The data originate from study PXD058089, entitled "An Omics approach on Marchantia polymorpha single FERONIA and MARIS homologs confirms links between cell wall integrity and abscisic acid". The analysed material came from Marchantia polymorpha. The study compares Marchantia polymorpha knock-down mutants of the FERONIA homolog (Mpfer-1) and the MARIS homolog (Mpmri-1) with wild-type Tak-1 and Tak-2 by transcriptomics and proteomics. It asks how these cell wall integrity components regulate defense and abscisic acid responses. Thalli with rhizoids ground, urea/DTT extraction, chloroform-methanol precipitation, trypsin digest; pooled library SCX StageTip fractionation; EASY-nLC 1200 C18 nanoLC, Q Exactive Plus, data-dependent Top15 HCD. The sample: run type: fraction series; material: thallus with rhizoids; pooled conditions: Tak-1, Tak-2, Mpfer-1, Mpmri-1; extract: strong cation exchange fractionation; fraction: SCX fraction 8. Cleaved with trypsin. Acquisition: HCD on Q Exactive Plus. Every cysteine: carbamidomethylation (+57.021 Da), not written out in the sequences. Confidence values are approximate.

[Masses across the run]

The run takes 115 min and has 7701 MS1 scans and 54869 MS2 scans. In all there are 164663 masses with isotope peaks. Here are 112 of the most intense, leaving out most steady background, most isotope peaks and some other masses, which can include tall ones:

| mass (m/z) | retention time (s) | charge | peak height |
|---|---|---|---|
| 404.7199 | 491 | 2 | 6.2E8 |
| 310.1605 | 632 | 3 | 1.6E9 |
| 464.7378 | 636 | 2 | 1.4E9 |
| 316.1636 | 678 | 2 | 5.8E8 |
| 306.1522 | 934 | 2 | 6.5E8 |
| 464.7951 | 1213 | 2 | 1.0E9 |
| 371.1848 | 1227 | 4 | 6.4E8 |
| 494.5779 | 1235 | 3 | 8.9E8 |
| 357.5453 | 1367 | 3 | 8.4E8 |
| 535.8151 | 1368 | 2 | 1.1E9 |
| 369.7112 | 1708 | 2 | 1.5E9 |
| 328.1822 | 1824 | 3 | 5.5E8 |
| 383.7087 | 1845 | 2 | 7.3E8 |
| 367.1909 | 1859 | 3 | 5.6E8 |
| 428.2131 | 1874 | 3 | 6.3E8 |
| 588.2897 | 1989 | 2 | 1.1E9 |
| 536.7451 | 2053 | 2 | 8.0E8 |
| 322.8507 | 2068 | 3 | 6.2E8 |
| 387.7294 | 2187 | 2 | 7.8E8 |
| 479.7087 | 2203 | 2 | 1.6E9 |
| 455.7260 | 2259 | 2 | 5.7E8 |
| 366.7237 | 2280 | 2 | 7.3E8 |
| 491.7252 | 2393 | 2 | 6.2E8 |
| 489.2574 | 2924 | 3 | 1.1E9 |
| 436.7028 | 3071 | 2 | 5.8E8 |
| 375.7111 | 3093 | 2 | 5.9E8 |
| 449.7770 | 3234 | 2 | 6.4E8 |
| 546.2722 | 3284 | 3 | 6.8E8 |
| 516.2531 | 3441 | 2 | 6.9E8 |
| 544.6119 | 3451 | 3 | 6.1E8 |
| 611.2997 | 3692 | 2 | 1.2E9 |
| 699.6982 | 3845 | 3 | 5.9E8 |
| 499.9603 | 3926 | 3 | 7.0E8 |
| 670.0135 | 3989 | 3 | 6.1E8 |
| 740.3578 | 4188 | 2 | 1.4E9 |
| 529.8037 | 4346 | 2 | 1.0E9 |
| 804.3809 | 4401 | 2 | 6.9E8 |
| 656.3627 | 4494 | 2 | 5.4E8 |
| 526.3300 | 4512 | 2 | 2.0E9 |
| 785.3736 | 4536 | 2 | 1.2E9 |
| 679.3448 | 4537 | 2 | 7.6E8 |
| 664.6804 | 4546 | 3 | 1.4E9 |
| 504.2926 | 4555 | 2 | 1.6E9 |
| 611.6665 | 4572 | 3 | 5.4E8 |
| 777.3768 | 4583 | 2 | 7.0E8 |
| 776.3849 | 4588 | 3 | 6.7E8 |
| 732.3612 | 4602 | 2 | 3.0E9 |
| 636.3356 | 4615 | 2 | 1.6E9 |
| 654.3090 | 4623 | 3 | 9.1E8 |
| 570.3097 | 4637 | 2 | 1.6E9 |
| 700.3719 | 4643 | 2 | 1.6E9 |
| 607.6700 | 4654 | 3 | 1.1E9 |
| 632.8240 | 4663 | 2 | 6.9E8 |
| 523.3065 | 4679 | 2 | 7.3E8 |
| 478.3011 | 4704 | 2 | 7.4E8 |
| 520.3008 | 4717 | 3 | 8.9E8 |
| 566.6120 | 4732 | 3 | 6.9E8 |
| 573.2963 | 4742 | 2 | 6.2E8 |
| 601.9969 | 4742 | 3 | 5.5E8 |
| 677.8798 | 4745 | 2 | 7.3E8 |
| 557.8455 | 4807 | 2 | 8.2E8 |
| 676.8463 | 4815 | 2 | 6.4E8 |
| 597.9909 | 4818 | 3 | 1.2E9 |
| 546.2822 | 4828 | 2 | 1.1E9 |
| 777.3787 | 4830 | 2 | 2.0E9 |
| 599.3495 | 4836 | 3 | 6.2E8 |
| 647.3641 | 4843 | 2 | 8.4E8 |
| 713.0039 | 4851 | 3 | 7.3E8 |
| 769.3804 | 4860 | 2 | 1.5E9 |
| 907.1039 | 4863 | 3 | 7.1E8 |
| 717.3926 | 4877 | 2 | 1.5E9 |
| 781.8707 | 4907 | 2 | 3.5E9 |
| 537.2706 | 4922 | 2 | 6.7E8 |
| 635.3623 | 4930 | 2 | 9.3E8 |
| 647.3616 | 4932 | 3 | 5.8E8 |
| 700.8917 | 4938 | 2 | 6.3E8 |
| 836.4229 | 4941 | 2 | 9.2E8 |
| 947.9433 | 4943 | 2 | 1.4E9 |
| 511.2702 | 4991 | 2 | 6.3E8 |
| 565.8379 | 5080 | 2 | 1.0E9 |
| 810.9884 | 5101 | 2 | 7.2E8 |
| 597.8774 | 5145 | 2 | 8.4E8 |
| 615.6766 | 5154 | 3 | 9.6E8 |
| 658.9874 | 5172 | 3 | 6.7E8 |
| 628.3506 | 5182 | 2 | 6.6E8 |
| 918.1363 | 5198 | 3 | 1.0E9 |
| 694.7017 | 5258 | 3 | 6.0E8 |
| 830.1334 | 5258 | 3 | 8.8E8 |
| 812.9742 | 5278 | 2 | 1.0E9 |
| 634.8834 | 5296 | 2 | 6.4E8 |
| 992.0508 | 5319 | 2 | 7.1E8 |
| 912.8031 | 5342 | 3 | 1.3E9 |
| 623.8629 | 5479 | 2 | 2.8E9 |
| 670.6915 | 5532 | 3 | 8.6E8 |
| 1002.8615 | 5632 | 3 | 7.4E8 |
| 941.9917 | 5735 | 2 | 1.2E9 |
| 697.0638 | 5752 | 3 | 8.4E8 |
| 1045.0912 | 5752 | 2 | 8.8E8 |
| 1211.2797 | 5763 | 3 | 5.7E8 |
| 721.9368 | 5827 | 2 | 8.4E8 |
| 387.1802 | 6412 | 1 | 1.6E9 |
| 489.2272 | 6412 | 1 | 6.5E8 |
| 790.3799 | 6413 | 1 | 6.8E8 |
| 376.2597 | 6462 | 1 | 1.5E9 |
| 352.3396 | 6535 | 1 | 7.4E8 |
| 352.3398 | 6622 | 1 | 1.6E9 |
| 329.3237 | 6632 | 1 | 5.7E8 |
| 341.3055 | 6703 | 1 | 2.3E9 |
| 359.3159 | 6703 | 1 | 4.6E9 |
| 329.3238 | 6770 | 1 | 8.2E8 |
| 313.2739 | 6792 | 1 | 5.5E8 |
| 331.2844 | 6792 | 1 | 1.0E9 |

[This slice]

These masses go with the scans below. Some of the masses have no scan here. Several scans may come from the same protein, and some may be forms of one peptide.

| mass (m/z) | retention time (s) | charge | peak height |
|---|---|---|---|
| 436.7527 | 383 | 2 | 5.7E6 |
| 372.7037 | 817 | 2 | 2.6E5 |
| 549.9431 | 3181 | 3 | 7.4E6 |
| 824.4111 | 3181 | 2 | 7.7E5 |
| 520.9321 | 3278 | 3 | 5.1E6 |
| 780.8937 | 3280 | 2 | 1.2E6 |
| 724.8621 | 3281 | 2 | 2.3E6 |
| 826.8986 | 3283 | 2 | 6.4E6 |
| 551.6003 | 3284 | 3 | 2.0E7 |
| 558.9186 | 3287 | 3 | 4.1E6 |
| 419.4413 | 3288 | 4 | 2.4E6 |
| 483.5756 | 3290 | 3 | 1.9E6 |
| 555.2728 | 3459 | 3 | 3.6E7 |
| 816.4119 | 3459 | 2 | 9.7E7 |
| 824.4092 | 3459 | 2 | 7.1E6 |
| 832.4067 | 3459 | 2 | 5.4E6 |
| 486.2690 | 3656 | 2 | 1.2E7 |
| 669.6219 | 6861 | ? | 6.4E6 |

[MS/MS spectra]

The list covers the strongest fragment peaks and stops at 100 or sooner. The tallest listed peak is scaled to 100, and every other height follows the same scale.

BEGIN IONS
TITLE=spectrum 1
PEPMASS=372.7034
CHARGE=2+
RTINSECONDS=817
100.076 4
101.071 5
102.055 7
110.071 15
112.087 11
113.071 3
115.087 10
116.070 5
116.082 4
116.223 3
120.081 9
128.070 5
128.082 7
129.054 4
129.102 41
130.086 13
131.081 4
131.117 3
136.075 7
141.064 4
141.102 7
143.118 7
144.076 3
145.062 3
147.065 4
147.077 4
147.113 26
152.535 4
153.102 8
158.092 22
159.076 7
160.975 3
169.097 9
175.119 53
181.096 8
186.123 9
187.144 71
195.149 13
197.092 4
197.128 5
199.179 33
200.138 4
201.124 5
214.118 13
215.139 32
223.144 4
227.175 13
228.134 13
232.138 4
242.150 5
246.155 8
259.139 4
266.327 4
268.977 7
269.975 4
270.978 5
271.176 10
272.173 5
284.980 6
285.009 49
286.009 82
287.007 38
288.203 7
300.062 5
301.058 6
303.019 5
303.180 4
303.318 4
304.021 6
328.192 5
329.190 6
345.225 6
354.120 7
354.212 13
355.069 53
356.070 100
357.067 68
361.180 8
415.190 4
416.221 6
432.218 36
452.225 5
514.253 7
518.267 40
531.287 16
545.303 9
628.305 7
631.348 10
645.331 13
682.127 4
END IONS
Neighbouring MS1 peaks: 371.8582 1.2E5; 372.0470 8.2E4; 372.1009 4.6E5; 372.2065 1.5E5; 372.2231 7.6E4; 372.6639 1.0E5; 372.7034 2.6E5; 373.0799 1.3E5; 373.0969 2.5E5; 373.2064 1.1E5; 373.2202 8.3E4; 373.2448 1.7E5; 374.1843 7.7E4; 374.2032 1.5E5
Match: VNVGEAR (confidence 95%)
Peaks accounted for:
102.06 imm E
112.09 imm R-NH3
158.09 y1-NH3
175.12 y1
186.12 a2
197.09 b2-NH3
214.12 b2
246.16 y2
415.19 y4-NH3
432.22 y4
531.29 y5
628.31 y6-NH3
645.33 y6

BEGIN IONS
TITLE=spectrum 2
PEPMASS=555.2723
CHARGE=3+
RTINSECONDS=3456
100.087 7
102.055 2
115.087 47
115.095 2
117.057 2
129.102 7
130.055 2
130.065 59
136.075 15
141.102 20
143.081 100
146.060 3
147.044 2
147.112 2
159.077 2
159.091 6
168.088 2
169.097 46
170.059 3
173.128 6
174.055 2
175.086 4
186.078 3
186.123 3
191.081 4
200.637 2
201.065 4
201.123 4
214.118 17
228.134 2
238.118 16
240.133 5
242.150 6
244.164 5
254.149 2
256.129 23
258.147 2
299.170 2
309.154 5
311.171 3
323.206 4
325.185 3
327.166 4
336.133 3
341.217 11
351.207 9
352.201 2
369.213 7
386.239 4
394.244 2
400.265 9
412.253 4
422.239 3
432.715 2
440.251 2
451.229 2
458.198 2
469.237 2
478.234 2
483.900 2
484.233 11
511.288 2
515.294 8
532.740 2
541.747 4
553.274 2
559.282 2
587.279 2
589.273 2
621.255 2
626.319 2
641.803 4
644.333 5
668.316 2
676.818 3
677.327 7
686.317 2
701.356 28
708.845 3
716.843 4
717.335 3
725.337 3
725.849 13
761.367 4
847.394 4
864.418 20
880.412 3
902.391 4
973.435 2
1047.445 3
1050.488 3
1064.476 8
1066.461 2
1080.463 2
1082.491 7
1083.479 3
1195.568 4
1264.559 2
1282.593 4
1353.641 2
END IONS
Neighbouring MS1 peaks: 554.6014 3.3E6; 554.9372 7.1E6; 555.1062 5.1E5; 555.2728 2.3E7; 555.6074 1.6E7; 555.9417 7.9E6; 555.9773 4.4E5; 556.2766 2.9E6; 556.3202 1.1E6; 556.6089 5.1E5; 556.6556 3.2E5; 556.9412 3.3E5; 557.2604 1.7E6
Match: AAAPASIW(+31.99)YGEDRPK (confidence 90%)
Peaks accounted for:
102.06 imm E
115.09 a2
129.10 y1-H2O
136.08 imm Y
141.10 int(AP-CO)
143.08 b2
147.11 y1
159.08 int(AS)
159.09 imm W
169.10 int(AP)
173.13 int(SI-CO)
186.12 a3
200.64 y3 2+
201.12 int(SI)
214.12 b3
238.12 int(PAS-H2O)
240.13 int(AAP)
244.16 y2
256.13 int(PAS)
258.15 y4 2+
311.17 b4
327.17 int(APAS)
369.21 int(PASI)
400.27 y3
432.72 y7 2+
451.23 b6-H2O
458.20 int(GEDR)
469.24 b6
484.23 y12 3+
515.29 y4
532.74 y8-H2O 2+
541.75 y8 2+
587.28 int(PASIW(+31.99))
626.32 y5-H2O
641.80 y10 2+
644.33 y5
668.32 y11-H2O 2+
677.33 y11 2+
701.36 y6
716.84 y12-H2O 2+
717.34 y12-NH3 2+
725.85 y12 2+
761.37 y13 2+
847.39 y7-NH3
864.42 y7
1064.48 y8-H2O
1082.49 y8
1195.57 y9
1282.59 y10
1353.64 y11

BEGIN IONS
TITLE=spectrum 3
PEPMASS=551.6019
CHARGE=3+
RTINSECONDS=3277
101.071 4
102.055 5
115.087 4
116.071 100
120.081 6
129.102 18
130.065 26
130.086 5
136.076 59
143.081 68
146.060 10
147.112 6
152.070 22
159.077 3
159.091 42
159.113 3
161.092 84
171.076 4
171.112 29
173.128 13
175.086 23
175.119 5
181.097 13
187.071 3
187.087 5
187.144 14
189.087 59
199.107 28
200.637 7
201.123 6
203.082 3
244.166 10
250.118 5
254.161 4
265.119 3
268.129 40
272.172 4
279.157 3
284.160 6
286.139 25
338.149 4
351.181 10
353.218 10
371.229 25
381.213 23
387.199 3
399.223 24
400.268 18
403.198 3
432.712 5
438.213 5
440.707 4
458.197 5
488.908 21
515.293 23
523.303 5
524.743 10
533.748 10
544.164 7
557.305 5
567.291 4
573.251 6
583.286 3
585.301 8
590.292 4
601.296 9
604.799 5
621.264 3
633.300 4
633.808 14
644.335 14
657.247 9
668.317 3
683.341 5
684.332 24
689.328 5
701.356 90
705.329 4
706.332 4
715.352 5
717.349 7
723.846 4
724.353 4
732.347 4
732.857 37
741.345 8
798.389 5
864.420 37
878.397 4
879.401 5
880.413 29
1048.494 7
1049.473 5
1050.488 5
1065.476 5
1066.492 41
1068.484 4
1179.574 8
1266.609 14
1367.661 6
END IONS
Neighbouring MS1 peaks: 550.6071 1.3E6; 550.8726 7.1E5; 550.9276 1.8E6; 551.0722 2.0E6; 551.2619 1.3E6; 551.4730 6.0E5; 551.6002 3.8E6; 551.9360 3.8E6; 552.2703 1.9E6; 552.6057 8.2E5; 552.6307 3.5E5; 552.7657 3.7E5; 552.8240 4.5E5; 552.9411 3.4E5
Match: STPTSIW(+15.99)YGEDRPK (confidence 75%)
Peaks accounted for:
102.06 imm E
129.10 y1-H2O
130.09 y1-NH3
136.08 imm Y
147.11 y1
159.08 int(GE-CO)
159.09 imm W
161.09 a2
171.08 b2-H2O
171.11 int(TP-CO)
173.13 int(SI-CO)
181.10 int(TP-H2O)
187.07 int(GE)
189.09 b2
199.11 int(TP)
200.64 y3 2+
201.12 int(SI)
244.17 y2
254.16 int(RP)
268.13 b3-H2O
286.14 b3
351.18 y6 2+
399.22 int(PTSI)
400.27 y3
403.20 int(SIW(+15.99))
432.71 y7 2+
458.20 int(GEDR)
488.91 y12 3+
515.29 y4
524.74 y8-H2O 2+
533.75 y8 2+
590.29 y9 2+
601.30 int(PTSIW(+15.99))
633.81 y10 2+
644.34 y5
683.34 y6-H2O
684.33 y11 2+
701.36 y6
723.85 y12-H2O 2+
724.35 y12-H2O 2+ isotope
732.86 y12 2+
864.42 y7
1049.47 y8-NH3
1066.49 y8
1179.57 y9
1266.61 y10
1367.66 y11

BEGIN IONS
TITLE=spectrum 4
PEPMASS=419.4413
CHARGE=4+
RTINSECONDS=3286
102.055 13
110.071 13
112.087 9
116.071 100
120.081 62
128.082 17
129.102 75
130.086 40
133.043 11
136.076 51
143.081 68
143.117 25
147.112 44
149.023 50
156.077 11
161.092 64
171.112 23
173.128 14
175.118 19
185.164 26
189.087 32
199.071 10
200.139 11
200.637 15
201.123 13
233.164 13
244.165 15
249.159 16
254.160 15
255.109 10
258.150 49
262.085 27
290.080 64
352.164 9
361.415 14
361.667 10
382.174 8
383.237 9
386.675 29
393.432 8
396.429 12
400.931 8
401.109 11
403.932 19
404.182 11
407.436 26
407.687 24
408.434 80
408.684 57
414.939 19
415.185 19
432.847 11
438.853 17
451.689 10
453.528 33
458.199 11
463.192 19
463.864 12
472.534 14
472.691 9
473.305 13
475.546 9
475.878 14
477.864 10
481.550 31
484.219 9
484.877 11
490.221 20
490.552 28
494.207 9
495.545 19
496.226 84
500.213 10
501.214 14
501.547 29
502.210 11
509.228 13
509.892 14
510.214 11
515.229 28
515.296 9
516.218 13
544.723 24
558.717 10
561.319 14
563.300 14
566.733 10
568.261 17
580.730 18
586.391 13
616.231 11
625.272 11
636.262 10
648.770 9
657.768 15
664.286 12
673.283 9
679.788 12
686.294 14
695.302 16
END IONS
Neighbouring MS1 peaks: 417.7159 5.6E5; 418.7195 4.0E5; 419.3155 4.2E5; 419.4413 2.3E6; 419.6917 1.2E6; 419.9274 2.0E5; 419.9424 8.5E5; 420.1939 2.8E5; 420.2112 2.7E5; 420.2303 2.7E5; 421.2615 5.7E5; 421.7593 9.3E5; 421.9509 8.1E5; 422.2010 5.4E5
Match: STPTSIWYGEDRPK + a calcium ion in place of two protons (+37.947 Da) (site open) (confidence 90%)
Peaks accounted for:
112.09 imm R-NH3
129.10 y1-H2O
130.09 y1-NH3
136.08 imm Y
147.11 y1
161.09 a2
189.09 b2
200.64 y3 2+
244.17 y2
258.15 y4 2+
383.24 y3-NH3
414.94 parent-H2O 4+
415.19 parent-NH3 4+
451.69 y7 2+
496.23 y12 3+
515.30 y4
544.72 y8 2+
695.30 y11 2+

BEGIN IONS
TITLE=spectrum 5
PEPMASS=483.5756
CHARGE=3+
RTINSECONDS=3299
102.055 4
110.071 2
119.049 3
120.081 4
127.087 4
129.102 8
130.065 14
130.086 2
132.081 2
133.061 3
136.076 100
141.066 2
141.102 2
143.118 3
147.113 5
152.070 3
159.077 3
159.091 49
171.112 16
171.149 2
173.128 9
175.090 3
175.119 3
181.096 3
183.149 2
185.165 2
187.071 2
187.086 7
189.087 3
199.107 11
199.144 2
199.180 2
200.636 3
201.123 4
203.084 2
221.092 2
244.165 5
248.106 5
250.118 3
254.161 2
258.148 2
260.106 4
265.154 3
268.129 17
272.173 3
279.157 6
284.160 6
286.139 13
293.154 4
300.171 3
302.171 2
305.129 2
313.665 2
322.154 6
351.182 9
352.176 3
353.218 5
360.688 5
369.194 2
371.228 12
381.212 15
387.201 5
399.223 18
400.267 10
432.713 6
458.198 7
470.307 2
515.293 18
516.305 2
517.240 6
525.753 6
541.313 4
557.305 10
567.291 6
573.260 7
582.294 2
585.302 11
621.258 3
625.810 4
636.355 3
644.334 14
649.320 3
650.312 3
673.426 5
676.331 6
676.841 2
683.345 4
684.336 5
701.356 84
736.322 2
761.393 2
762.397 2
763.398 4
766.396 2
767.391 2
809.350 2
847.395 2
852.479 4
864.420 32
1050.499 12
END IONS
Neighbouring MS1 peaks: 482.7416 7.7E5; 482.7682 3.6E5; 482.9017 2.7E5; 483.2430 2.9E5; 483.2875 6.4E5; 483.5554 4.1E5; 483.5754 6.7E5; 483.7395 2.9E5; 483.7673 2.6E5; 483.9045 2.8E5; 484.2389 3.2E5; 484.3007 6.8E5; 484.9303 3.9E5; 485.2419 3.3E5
Relative to scan 4, this peptide measures about 226.03 Da lighter. The peaks in common include scan 4's y1, y2, y3 2+, y4 and y4 2+. Moved by the same mass, divided by the ion's charge: that scan's y11 2+ to 582.29 (y9 2+ here).
Match: PTSIWYGEDRPK (confidence 99%)
Peaks accounted for:
102.06 imm E
129.10 y1-H2O
130.09 y1-NH3
136.08 imm Y
147.11 y1
159.08 int(GE-CO)
159.09 imm W
171.11 a2
173.13 int(SI-CO)
181.10 b2-H2O
187.07 int(GE)
189.09 int(TS)
199.11 b2
200.64 y3 2+
201.12 int(SI)
221.09 int(YG)
244.17 y2
254.16 int(RP)
258.15 y4 2+
268.13 b3-H2O
272.17 int(IW-CO)
284.16 int(TSI-H2O)
286.14 b3
300.17 int(IW)
302.17 int(TSI)
313.67 y5-H2O 2+
351.18 y6 2+
369.19 int(SIW-H2O)
371.23 a4
381.21 b4-H2O
387.20 int(SIW)
399.22 b4
400.27 y3
432.71 y7 2+
458.20 int(GEDR)
515.29 y4
517.24 y8-NH3 2+
525.75 y8 2+
557.31 a5
567.29 b5-H2O
582.29 y9 2+
585.30 b5
625.81 y10 2+
644.33 y5
676.33 y11 2+
683.35 y6-H2O
684.34 y6-NH3
701.36 y6
847.40 y7-NH3
864.42 y7
1050.50 y8

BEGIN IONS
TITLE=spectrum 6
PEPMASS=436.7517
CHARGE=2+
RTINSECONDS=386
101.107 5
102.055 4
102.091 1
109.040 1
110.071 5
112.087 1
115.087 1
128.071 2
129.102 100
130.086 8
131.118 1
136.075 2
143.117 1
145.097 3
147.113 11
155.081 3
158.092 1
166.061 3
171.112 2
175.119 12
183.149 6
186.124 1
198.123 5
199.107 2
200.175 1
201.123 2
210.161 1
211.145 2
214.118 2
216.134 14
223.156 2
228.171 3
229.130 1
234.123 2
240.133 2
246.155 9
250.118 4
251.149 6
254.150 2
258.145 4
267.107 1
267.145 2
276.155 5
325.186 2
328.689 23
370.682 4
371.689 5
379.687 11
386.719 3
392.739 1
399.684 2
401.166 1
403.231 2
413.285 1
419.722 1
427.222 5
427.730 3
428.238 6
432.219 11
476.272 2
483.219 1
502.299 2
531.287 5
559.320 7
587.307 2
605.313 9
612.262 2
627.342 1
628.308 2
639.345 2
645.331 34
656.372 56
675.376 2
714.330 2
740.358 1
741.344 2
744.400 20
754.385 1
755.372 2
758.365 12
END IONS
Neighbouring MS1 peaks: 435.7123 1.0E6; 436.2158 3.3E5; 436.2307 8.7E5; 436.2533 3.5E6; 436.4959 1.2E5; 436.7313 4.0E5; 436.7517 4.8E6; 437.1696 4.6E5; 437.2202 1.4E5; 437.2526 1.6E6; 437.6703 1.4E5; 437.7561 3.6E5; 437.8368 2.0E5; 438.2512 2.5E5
Compared with scan 1, the neutral mass is about 128.10 Da heavier. Shared peaks include scan 1's y1, y2, y4, y5 and y6.
Match: KVNVGEAR (confidence 99%)
Peaks accounted for:
101.11 a1
102.06 imm E
112.09 imm R-NH3
158.09 y1-NH3
175.12 y1
200.18 a2
210.16 b2-H2O
211.15 b2-NH3
228.17 b2
229.13 y2-NH3
246.16 y2
325.19 b3-NH3
428.24 parent-NH3 2+
432.22 y4
531.29 y5
627.34 b6
628.31 y6-NH3
645.33 y6
744.40 y7

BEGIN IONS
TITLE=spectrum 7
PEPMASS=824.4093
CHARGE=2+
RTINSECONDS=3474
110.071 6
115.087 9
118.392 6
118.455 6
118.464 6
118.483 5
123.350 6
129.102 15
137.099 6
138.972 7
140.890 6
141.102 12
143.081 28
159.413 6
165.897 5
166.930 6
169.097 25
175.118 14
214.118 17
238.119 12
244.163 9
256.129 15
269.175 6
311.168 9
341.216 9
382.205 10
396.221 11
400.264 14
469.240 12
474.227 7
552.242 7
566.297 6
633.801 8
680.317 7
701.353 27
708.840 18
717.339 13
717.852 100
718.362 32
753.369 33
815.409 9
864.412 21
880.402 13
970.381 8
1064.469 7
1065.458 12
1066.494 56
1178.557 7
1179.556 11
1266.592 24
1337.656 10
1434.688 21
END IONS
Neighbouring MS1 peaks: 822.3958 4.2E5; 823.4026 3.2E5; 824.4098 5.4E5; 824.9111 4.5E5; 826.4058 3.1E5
Relative to scan 2, the neutral mass is about 15.99 Da lighter. Recurring here: that scan's b2, b3, b4, b6, y2, y3, y6 and y7. Shifted by that mass, divided by the ion's charge: that scan's y8 to 1066.49, y9 to 1179.56, y10 to 1266.59, y10 2+ to 633.80, y11 to 1337.66.
Match: AAAPASIW(+15.99)YGEDRPK (confidence 75%)
Peaks accounted for:
115.09 a2
129.10 y1-H2O
141.10 int(AP-CO)
143.08 b2
169.10 int(AP)
214.12 b3
238.12 int(PAS-H2O)
244.16 y2
256.13 int(PAS)
311.17 b4
382.21 b5
400.26 y3
469.24 b6
633.80 y10 2+
701.35 y6
708.84 y12-H2O 2+
717.85 y12 2+
753.37 y13 2+
815.41 parent-H2O 2+
864.41 y7
1066.49 y8
1179.56 y9
1266.59 y10
1337.66 y11
1434.69 y12

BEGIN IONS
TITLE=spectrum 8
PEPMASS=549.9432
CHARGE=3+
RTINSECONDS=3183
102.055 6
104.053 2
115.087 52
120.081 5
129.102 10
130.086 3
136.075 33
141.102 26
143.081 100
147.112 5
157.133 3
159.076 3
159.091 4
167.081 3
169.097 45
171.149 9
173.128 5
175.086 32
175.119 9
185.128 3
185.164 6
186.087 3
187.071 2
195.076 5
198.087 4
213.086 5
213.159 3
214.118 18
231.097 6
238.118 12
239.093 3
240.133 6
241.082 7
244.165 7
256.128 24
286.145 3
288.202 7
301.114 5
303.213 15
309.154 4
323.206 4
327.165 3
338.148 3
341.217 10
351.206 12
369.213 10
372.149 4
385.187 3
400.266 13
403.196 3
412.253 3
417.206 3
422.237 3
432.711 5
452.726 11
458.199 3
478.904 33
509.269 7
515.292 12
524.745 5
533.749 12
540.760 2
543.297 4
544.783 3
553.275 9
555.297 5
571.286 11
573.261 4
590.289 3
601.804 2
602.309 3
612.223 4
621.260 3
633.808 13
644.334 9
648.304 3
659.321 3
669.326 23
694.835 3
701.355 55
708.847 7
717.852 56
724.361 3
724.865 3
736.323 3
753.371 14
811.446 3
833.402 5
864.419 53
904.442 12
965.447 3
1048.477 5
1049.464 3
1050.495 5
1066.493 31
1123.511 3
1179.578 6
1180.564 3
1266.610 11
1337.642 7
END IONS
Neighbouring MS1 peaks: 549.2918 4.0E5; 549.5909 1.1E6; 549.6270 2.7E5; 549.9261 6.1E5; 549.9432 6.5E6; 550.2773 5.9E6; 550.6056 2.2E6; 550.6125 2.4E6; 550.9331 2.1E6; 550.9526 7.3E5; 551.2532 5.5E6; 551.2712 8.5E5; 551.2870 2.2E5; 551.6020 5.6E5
Relative to scan 2, this peptide measures about 15.99 Da lighter. The peaks in common include scan 2's y1, y2, y3, y4, y5, y6, y7 and y7 2+. Moved by the same mass, divided by the ion's charge: that scan's y8 to 1066.49, y8 2+ to 533.75, y9 to 1179.58, y10 to 1266.61, y10 2+ to 633.81.
Match: AAAPASIW(+15.99)YGEDRPK (confidence 90%)
Peaks accounted for:
102.06 imm E
115.09 a2
129.10 y1-H2O
130.09 y1-NH3
136.08 imm Y
141.10 int(AP-CO)
143.08 b2
147.11 y1
159.08 int(AS)
159.09 imm W
169.10 int(AP)
187.07 int(GE)
214.12 b3
238.12 int(PAS-H2O)
240.13 int(AAP)
244.17 y2
256.13 int(PAS)
327.17 int(APAS)
369.21 int(PASI)
385.19 int(SIW(+15.99)-H2O)
400.27 y3
403.20 int(SIW(+15.99))
432.71 y7 2+
458.20 int(GEDR)
478.90 y12 3+
515.29 y4
524.75 y8-H2O 2+
533.75 y8 2+
571.29 int(PASIW(+15.99))
590.29 y9 2+
633.81 y10 2+
644.33 y5
669.33 y11 2+
701.36 y6
708.85 y12-H2O 2+
717.85 y12 2+
753.37 y13 2+
864.42 y7
1048.48 y8-H2O
1049.46 y8-NH3
1066.49 y8
1179.58 y9
1266.61 y10
1337.64 y11

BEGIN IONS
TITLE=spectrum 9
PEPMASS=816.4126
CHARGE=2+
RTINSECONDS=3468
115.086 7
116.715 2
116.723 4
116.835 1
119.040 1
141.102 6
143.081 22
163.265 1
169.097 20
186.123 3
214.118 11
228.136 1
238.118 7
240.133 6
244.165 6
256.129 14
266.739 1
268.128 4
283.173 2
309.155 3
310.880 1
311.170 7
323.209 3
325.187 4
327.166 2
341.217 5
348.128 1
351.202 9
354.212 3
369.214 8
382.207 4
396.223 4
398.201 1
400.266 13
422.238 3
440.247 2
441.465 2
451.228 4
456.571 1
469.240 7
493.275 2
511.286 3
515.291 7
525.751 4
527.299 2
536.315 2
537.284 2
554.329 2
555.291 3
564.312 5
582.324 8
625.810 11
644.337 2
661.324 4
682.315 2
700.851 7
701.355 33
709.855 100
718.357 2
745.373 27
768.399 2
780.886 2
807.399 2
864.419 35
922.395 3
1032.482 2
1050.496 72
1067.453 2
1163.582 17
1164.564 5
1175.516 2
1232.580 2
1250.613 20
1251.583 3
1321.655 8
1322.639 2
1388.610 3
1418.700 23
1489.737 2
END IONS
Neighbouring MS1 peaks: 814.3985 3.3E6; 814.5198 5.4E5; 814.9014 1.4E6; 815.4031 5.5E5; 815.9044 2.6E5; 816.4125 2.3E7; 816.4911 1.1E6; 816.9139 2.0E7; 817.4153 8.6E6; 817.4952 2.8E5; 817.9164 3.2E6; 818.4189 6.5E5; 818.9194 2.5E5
Relative to scan 8, this peptide measures about 16.00 Da lighter. The peaks in common include scan 8's b2, b3, y2, y3, y4, y5, y6 and y7. Moved by the same mass, divided by the ion's charge: that scan's y8 to 1050.50, y8 2+ to 525.75, y9 to 1163.58, y10 to 1250.61, y10 2+ to 625.81.
Match: AAAPASIWYGEDRPK (confidence 99%)
Peaks accounted for:
115.09 a2
141.10 int(AP-CO)
143.08 b2
169.10 int(AP)
186.12 a3
214.12 b3
238.12 int(PAS-H2O)
240.13 int(AAP)
244.17 y2
256.13 int(PAS)
283.17 a4
311.17 b4
327.17 int(APAS)
354.21 a5
369.21 int(PASI)
382.21 b5
400.27 y3
451.23 b6-H2O
469.24 b6
515.29 y4
525.75 y8 2+
554.33 a7
555.29 int(PASIW)
564.31 b7-H2O
582.32 b7
625.81 y10 2+
644.34 y5
661.32 y11 2+
700.85 y12-H2O 2+
701.36 y6
709.86 y12 2+
718.36 int(PASIWY)
745.37 y13 2+
768.40 b8
780.89 y14 2+
807.40 parent-H2O 2+
864.42 y7
1032.48 y8-H2O
1050.50 y8
1163.58 y9
1250.61 y10
1321.66 y11
1418.70 y12
1489.74 y13

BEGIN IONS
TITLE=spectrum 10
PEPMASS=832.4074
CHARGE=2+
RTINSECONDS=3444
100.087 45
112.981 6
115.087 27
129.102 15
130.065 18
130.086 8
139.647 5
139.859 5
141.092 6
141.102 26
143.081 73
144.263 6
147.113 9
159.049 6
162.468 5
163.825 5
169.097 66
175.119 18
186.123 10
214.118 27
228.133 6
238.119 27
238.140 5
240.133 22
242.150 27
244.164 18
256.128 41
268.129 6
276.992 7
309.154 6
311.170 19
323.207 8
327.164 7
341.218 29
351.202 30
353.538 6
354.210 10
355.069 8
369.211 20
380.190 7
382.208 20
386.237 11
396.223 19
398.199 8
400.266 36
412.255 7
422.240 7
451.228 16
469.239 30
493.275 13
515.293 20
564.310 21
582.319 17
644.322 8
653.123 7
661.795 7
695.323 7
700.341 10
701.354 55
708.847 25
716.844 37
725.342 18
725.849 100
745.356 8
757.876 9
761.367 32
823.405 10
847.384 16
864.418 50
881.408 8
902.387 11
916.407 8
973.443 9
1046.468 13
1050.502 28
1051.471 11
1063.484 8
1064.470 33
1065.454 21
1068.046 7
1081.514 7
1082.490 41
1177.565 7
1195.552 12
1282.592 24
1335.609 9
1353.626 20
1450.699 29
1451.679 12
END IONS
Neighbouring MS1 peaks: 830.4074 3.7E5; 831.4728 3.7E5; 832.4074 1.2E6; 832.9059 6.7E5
The same neutral mass as scan 2, at another charge and at about the same time. Recurring here: scan 2's y4, y6, y7, y8, y10, y11, y12 2+ and y13 2+.
Match: AAAPASIW(+31.99)YGEDRPK (confidence 90%)
Peaks accounted for:
115.09 a2
129.10 y1-H2O
130.09 y1-NH3
141.10 int(AP-CO)
143.08 b2
147.11 y1
169.10 int(AP)
186.12 a3
214.12 b3
238.12 int(PAS-H2O)
240.13 int(AAP)
244.16 y2
256.13 int(PAS)
311.17 b4
327.16 int(APAS)
354.21 a5
369.21 int(PASI)
382.21 b5
400.27 y3
451.23 b6-H2O
469.24 b6
515.29 y4
564.31 b7-H2O
582.32 b7
701.35 y6
716.84 y12-H2O 2+
725.85 y12 2+
761.37 y13 2+
823.41 parent-H2O 2+
847.38 y7-NH3
864.42 y7
1064.47 y8-H2O
1065.45 y8-NH3
1082.49 y8
1177.57 y9-H2O
1282.59 y10
1353.63 y11
1450.70 y12

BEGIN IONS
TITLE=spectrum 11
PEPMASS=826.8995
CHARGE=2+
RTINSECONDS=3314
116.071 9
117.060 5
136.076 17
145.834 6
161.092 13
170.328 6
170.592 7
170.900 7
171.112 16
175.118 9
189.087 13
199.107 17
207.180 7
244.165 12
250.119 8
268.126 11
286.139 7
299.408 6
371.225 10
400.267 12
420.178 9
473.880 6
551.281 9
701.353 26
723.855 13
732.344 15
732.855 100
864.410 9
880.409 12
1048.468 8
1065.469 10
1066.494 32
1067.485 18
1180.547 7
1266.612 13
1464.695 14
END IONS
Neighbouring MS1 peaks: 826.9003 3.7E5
Compared with scan 5, this peptide measures about 204.08 Da heavier. Recurring here: that scan's y2, y3, y6 and y7.
Match: STPTSIW(+15.99)YGEDRPK (confidence 70%)
Peaks accounted for:
136.08 imm Y
161.09 a2
171.11 int(TP-CO)
189.09 b2
199.11 int(TP)
244.17 y2
268.13 b3-H2O
286.14 b3
400.27 y3
701.35 y6
723.86 y12-H2O 2+
732.86 y12 2+
864.41 y7
1048.47 y8-H2O
1066.49 y8
1266.61 y10
1464.70 y12

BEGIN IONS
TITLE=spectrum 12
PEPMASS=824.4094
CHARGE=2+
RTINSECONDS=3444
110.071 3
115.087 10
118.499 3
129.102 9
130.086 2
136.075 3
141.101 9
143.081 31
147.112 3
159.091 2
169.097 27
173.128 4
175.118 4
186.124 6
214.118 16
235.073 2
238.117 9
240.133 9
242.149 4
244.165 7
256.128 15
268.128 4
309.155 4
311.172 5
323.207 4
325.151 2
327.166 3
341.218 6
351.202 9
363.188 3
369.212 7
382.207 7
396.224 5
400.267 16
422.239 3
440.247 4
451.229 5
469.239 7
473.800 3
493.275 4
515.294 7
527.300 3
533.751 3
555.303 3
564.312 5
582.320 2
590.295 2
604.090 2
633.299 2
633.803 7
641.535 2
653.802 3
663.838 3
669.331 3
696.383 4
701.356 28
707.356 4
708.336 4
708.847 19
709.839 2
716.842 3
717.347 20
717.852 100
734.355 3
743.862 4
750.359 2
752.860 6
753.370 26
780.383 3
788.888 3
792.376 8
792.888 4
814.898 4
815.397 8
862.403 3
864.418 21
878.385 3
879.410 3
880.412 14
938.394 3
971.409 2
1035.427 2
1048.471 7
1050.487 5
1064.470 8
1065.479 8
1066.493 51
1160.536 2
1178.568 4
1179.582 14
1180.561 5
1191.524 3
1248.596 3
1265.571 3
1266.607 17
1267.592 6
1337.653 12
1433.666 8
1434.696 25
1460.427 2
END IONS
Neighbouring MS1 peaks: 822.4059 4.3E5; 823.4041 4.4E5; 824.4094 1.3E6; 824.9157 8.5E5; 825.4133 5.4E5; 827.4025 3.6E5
The same neutral mass as scan 8, in a different charge state, but 4 min later. Recurring here: that scan's y9, y9 2+, y10, y10 2+, y11, y11 2+, y12 2+ and y13 2+.
Match: AAAPASIW(+15.99)YGEDRPK (confidence 60%)
Peaks accounted for:
115.09 a2
129.10 y1-H2O
130.09 y1-NH3
136.08 imm Y
141.10 int(AP-CO)
143.08 b2
147.11 y1
159.09 imm W
169.10 int(AP)
186.12 a3
214.12 b3
238.12 int(PAS-H2O)
240.13 int(AAP)
244.17 y2
256.13 int(PAS)
311.17 b4
327.17 int(APAS)
369.21 int(PASI)
382.21 b5
400.27 y3
451.23 b6-H2O
469.24 b6
515.29 y4
533.75 y8 2+
564.31 b7-H2O
582.32 b7
590.30 y9 2+
633.80 y10 2+
669.33 y11 2+
701.36 y6
708.85 y12-H2O 2+
717.85 y12 2+
753.37 y13 2+
780.38 y14-NH3 2+
788.89 y14 2+
815.40 parent-H2O 2+
864.42 y7
1048.47 y8-H2O
1066.49 y8
1179.58 y9
1248.60 y10-H2O
1266.61 y10
1337.65 y11
1434.70 y12

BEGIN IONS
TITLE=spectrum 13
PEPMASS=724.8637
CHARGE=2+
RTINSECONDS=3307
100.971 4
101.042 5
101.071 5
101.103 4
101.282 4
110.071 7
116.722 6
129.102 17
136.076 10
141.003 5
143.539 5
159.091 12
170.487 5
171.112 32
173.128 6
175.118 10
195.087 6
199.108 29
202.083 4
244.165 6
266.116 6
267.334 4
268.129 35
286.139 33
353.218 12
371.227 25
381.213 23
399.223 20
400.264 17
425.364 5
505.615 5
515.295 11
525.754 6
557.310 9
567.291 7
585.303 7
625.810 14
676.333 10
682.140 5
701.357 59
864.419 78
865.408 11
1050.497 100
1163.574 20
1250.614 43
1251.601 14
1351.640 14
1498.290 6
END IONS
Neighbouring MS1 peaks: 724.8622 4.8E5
Same neutral mass as scan 5, at another charge and at about the same time. Shared peaks include scan 5's y3, y4, y6, y7, y8, y8 2+, y10 2+ and y11 2+.
Match: PTSIWYGEDRPK (confidence 99%)
Peaks accounted for:
129.10 y1-H2O
136.08 imm Y
159.09 imm W
171.11 a2
199.11 b2
244.17 y2
268.13 b3-H2O
286.14 b3
371.23 a4
381.21 b4-H2O
399.22 b4
400.26 y3
515.30 y4
525.75 y8 2+
557.31 a5
567.29 b5-H2O
585.30 b5
625.81 y10 2+
676.33 y11 2+
701.36 y6
864.42 y7
1050.50 y8
1163.57 y9
1250.61 y10

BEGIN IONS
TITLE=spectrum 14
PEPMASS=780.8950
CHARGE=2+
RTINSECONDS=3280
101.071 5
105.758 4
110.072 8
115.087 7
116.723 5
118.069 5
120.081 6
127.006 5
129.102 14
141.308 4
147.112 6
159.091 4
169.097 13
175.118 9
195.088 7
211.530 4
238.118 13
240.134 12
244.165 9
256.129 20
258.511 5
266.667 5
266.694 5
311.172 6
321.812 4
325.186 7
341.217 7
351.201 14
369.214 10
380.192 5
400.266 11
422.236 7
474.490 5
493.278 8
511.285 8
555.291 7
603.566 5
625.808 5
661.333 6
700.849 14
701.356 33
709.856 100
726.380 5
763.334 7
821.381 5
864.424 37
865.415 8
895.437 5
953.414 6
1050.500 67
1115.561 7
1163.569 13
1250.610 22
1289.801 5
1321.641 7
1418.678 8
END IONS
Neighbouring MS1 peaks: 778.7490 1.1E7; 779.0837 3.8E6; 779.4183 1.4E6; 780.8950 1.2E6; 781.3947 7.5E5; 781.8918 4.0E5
Compared with scan 9, the neutral mass is about 71.04 Da lighter. Recurring here: that scan's y7, y8, y9, y10, y10 2+, y11, y11 2+ and y12 2+. Shifted by that mass: scan 9's b4 to 240.13 (b3 here), b5 to 311.17 (b4 here), b7 to 511.29 (b6 here).
Match: AAPASIWYGEDRPK (confidence 99%)
Peaks accounted for:
115.09 a2
129.10 y1-H2O
147.11 y1
159.09 imm W
169.10 int(AP)
238.12 int(PAS-H2O)
240.13 b3
244.17 y2
256.13 int(PAS)
311.17 b4
369.21 int(PASI)
380.19 b5-H2O
400.27 y3
493.28 b6-H2O
511.29 b6
555.29 int(PASIW)
625.81 y10 2+
661.33 y11 2+
700.85 y12-H2O 2+
701.36 y6
709.86 y12 2+
864.42 y7
1050.50 y8
1163.57 y9
1250.61 y10
1321.64 y11

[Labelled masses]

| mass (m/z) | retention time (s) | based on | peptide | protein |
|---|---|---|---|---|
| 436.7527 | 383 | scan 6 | KVNVGEAR | Chlorophyll a-b binding protein, chloroplastic (A0A176VFH4) |
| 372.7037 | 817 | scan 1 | VNVGEAR | Chlorophyll a-b binding protein, chloroplastic (A0A176VFH4) |
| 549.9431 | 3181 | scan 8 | AAAPASIW(+15.99)YGEDRPK | a variant or close relative of Chlorophyll a-b binding protein, chloroplastic (A0A176VFH4) |
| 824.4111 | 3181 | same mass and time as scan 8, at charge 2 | AAAPASIW(+15.99)YGEDRPK | a variant or close relative of Chlorophyll a-b binding protein, chloroplastic (A0A176VFH4) |
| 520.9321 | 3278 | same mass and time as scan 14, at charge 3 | AAPASIWYGEDRPK | a variant or close relative of Chlorophyll a-b binding protein, chloroplastic (A0A176VFH4) |
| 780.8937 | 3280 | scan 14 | AAPASIWYGEDRPK | a variant or close relative of Chlorophyll a-b binding protein, chloroplastic (A0A176VFH4) |
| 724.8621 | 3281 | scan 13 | PTSIWYGEDRPK | a variant or close relative of Chlorophyll a-b binding protein, chloroplastic (A0A176VFH4) |
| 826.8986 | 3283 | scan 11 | STPTSIW(+15.99)YGEDRPK (uncertain) | a variant or close relative of Chlorophyll a-b binding protein, chloroplastic (A0A176VFH4), if the peptide is right |
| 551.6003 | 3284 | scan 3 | STPTSIW(+15.99)YGEDRPK (uncertain) | a variant or close relative of Chlorophyll a-b binding protein, chloroplastic (A0A176VFH4), if the peptide is right |
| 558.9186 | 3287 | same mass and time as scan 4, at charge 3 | STPTSIWYGEDRPK with a calcium ion in place of two protons (+37.947 Da) (unlocalised) | a variant or close relative of Chlorophyll a-b binding protein, chloroplastic (A0A176VFH4) |
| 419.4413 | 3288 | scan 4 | STPTSIWYGEDRPK with a calcium ion in place of two protons (+37.947 Da) (unlocalised) | a variant or close relative of Chlorophyll a-b binding protein, chloroplastic (A0A176VFH4) |
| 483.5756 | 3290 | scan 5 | PTSIWYGEDRPK | a variant or close relative of Chlorophyll a-b binding protein, chloroplastic (A0A176VFH4) |
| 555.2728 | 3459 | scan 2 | AAAPASIW(+31.99)YGEDRPK | a variant or close relative of Chlorophyll a-b binding protein, chloroplastic (A0A176VFH4) |
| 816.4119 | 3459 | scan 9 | AAAPASIWYGEDRPK | a variant or close relative of Chlorophyll a-b binding protein, chloroplastic (A0A176VFH4) |
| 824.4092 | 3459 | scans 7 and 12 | AAAPASIW(+15.99)YGEDRPK (uncertain) | a variant or close relative of Chlorophyll a-b binding protein, chloroplastic (A0A176VFH4), if the peptide is right |
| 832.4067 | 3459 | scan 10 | AAAPASIW(+31.99)YGEDRPK | a variant or close relative of Chlorophyll a-b binding protein, chloroplastic (A0A176VFH4) |
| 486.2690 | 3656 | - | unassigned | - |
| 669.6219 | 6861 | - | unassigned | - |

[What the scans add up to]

- Scans 1, 2, 4, 5, 6, 8, 9, 10, 13 and 14: 6 peptides of Chlorophyll a-b binding protein, chloroplastic (AXG93_2839s1570, A0A176VFH4) or of its close relatives. Scans 3, 7, 11 and 12 may belong here too.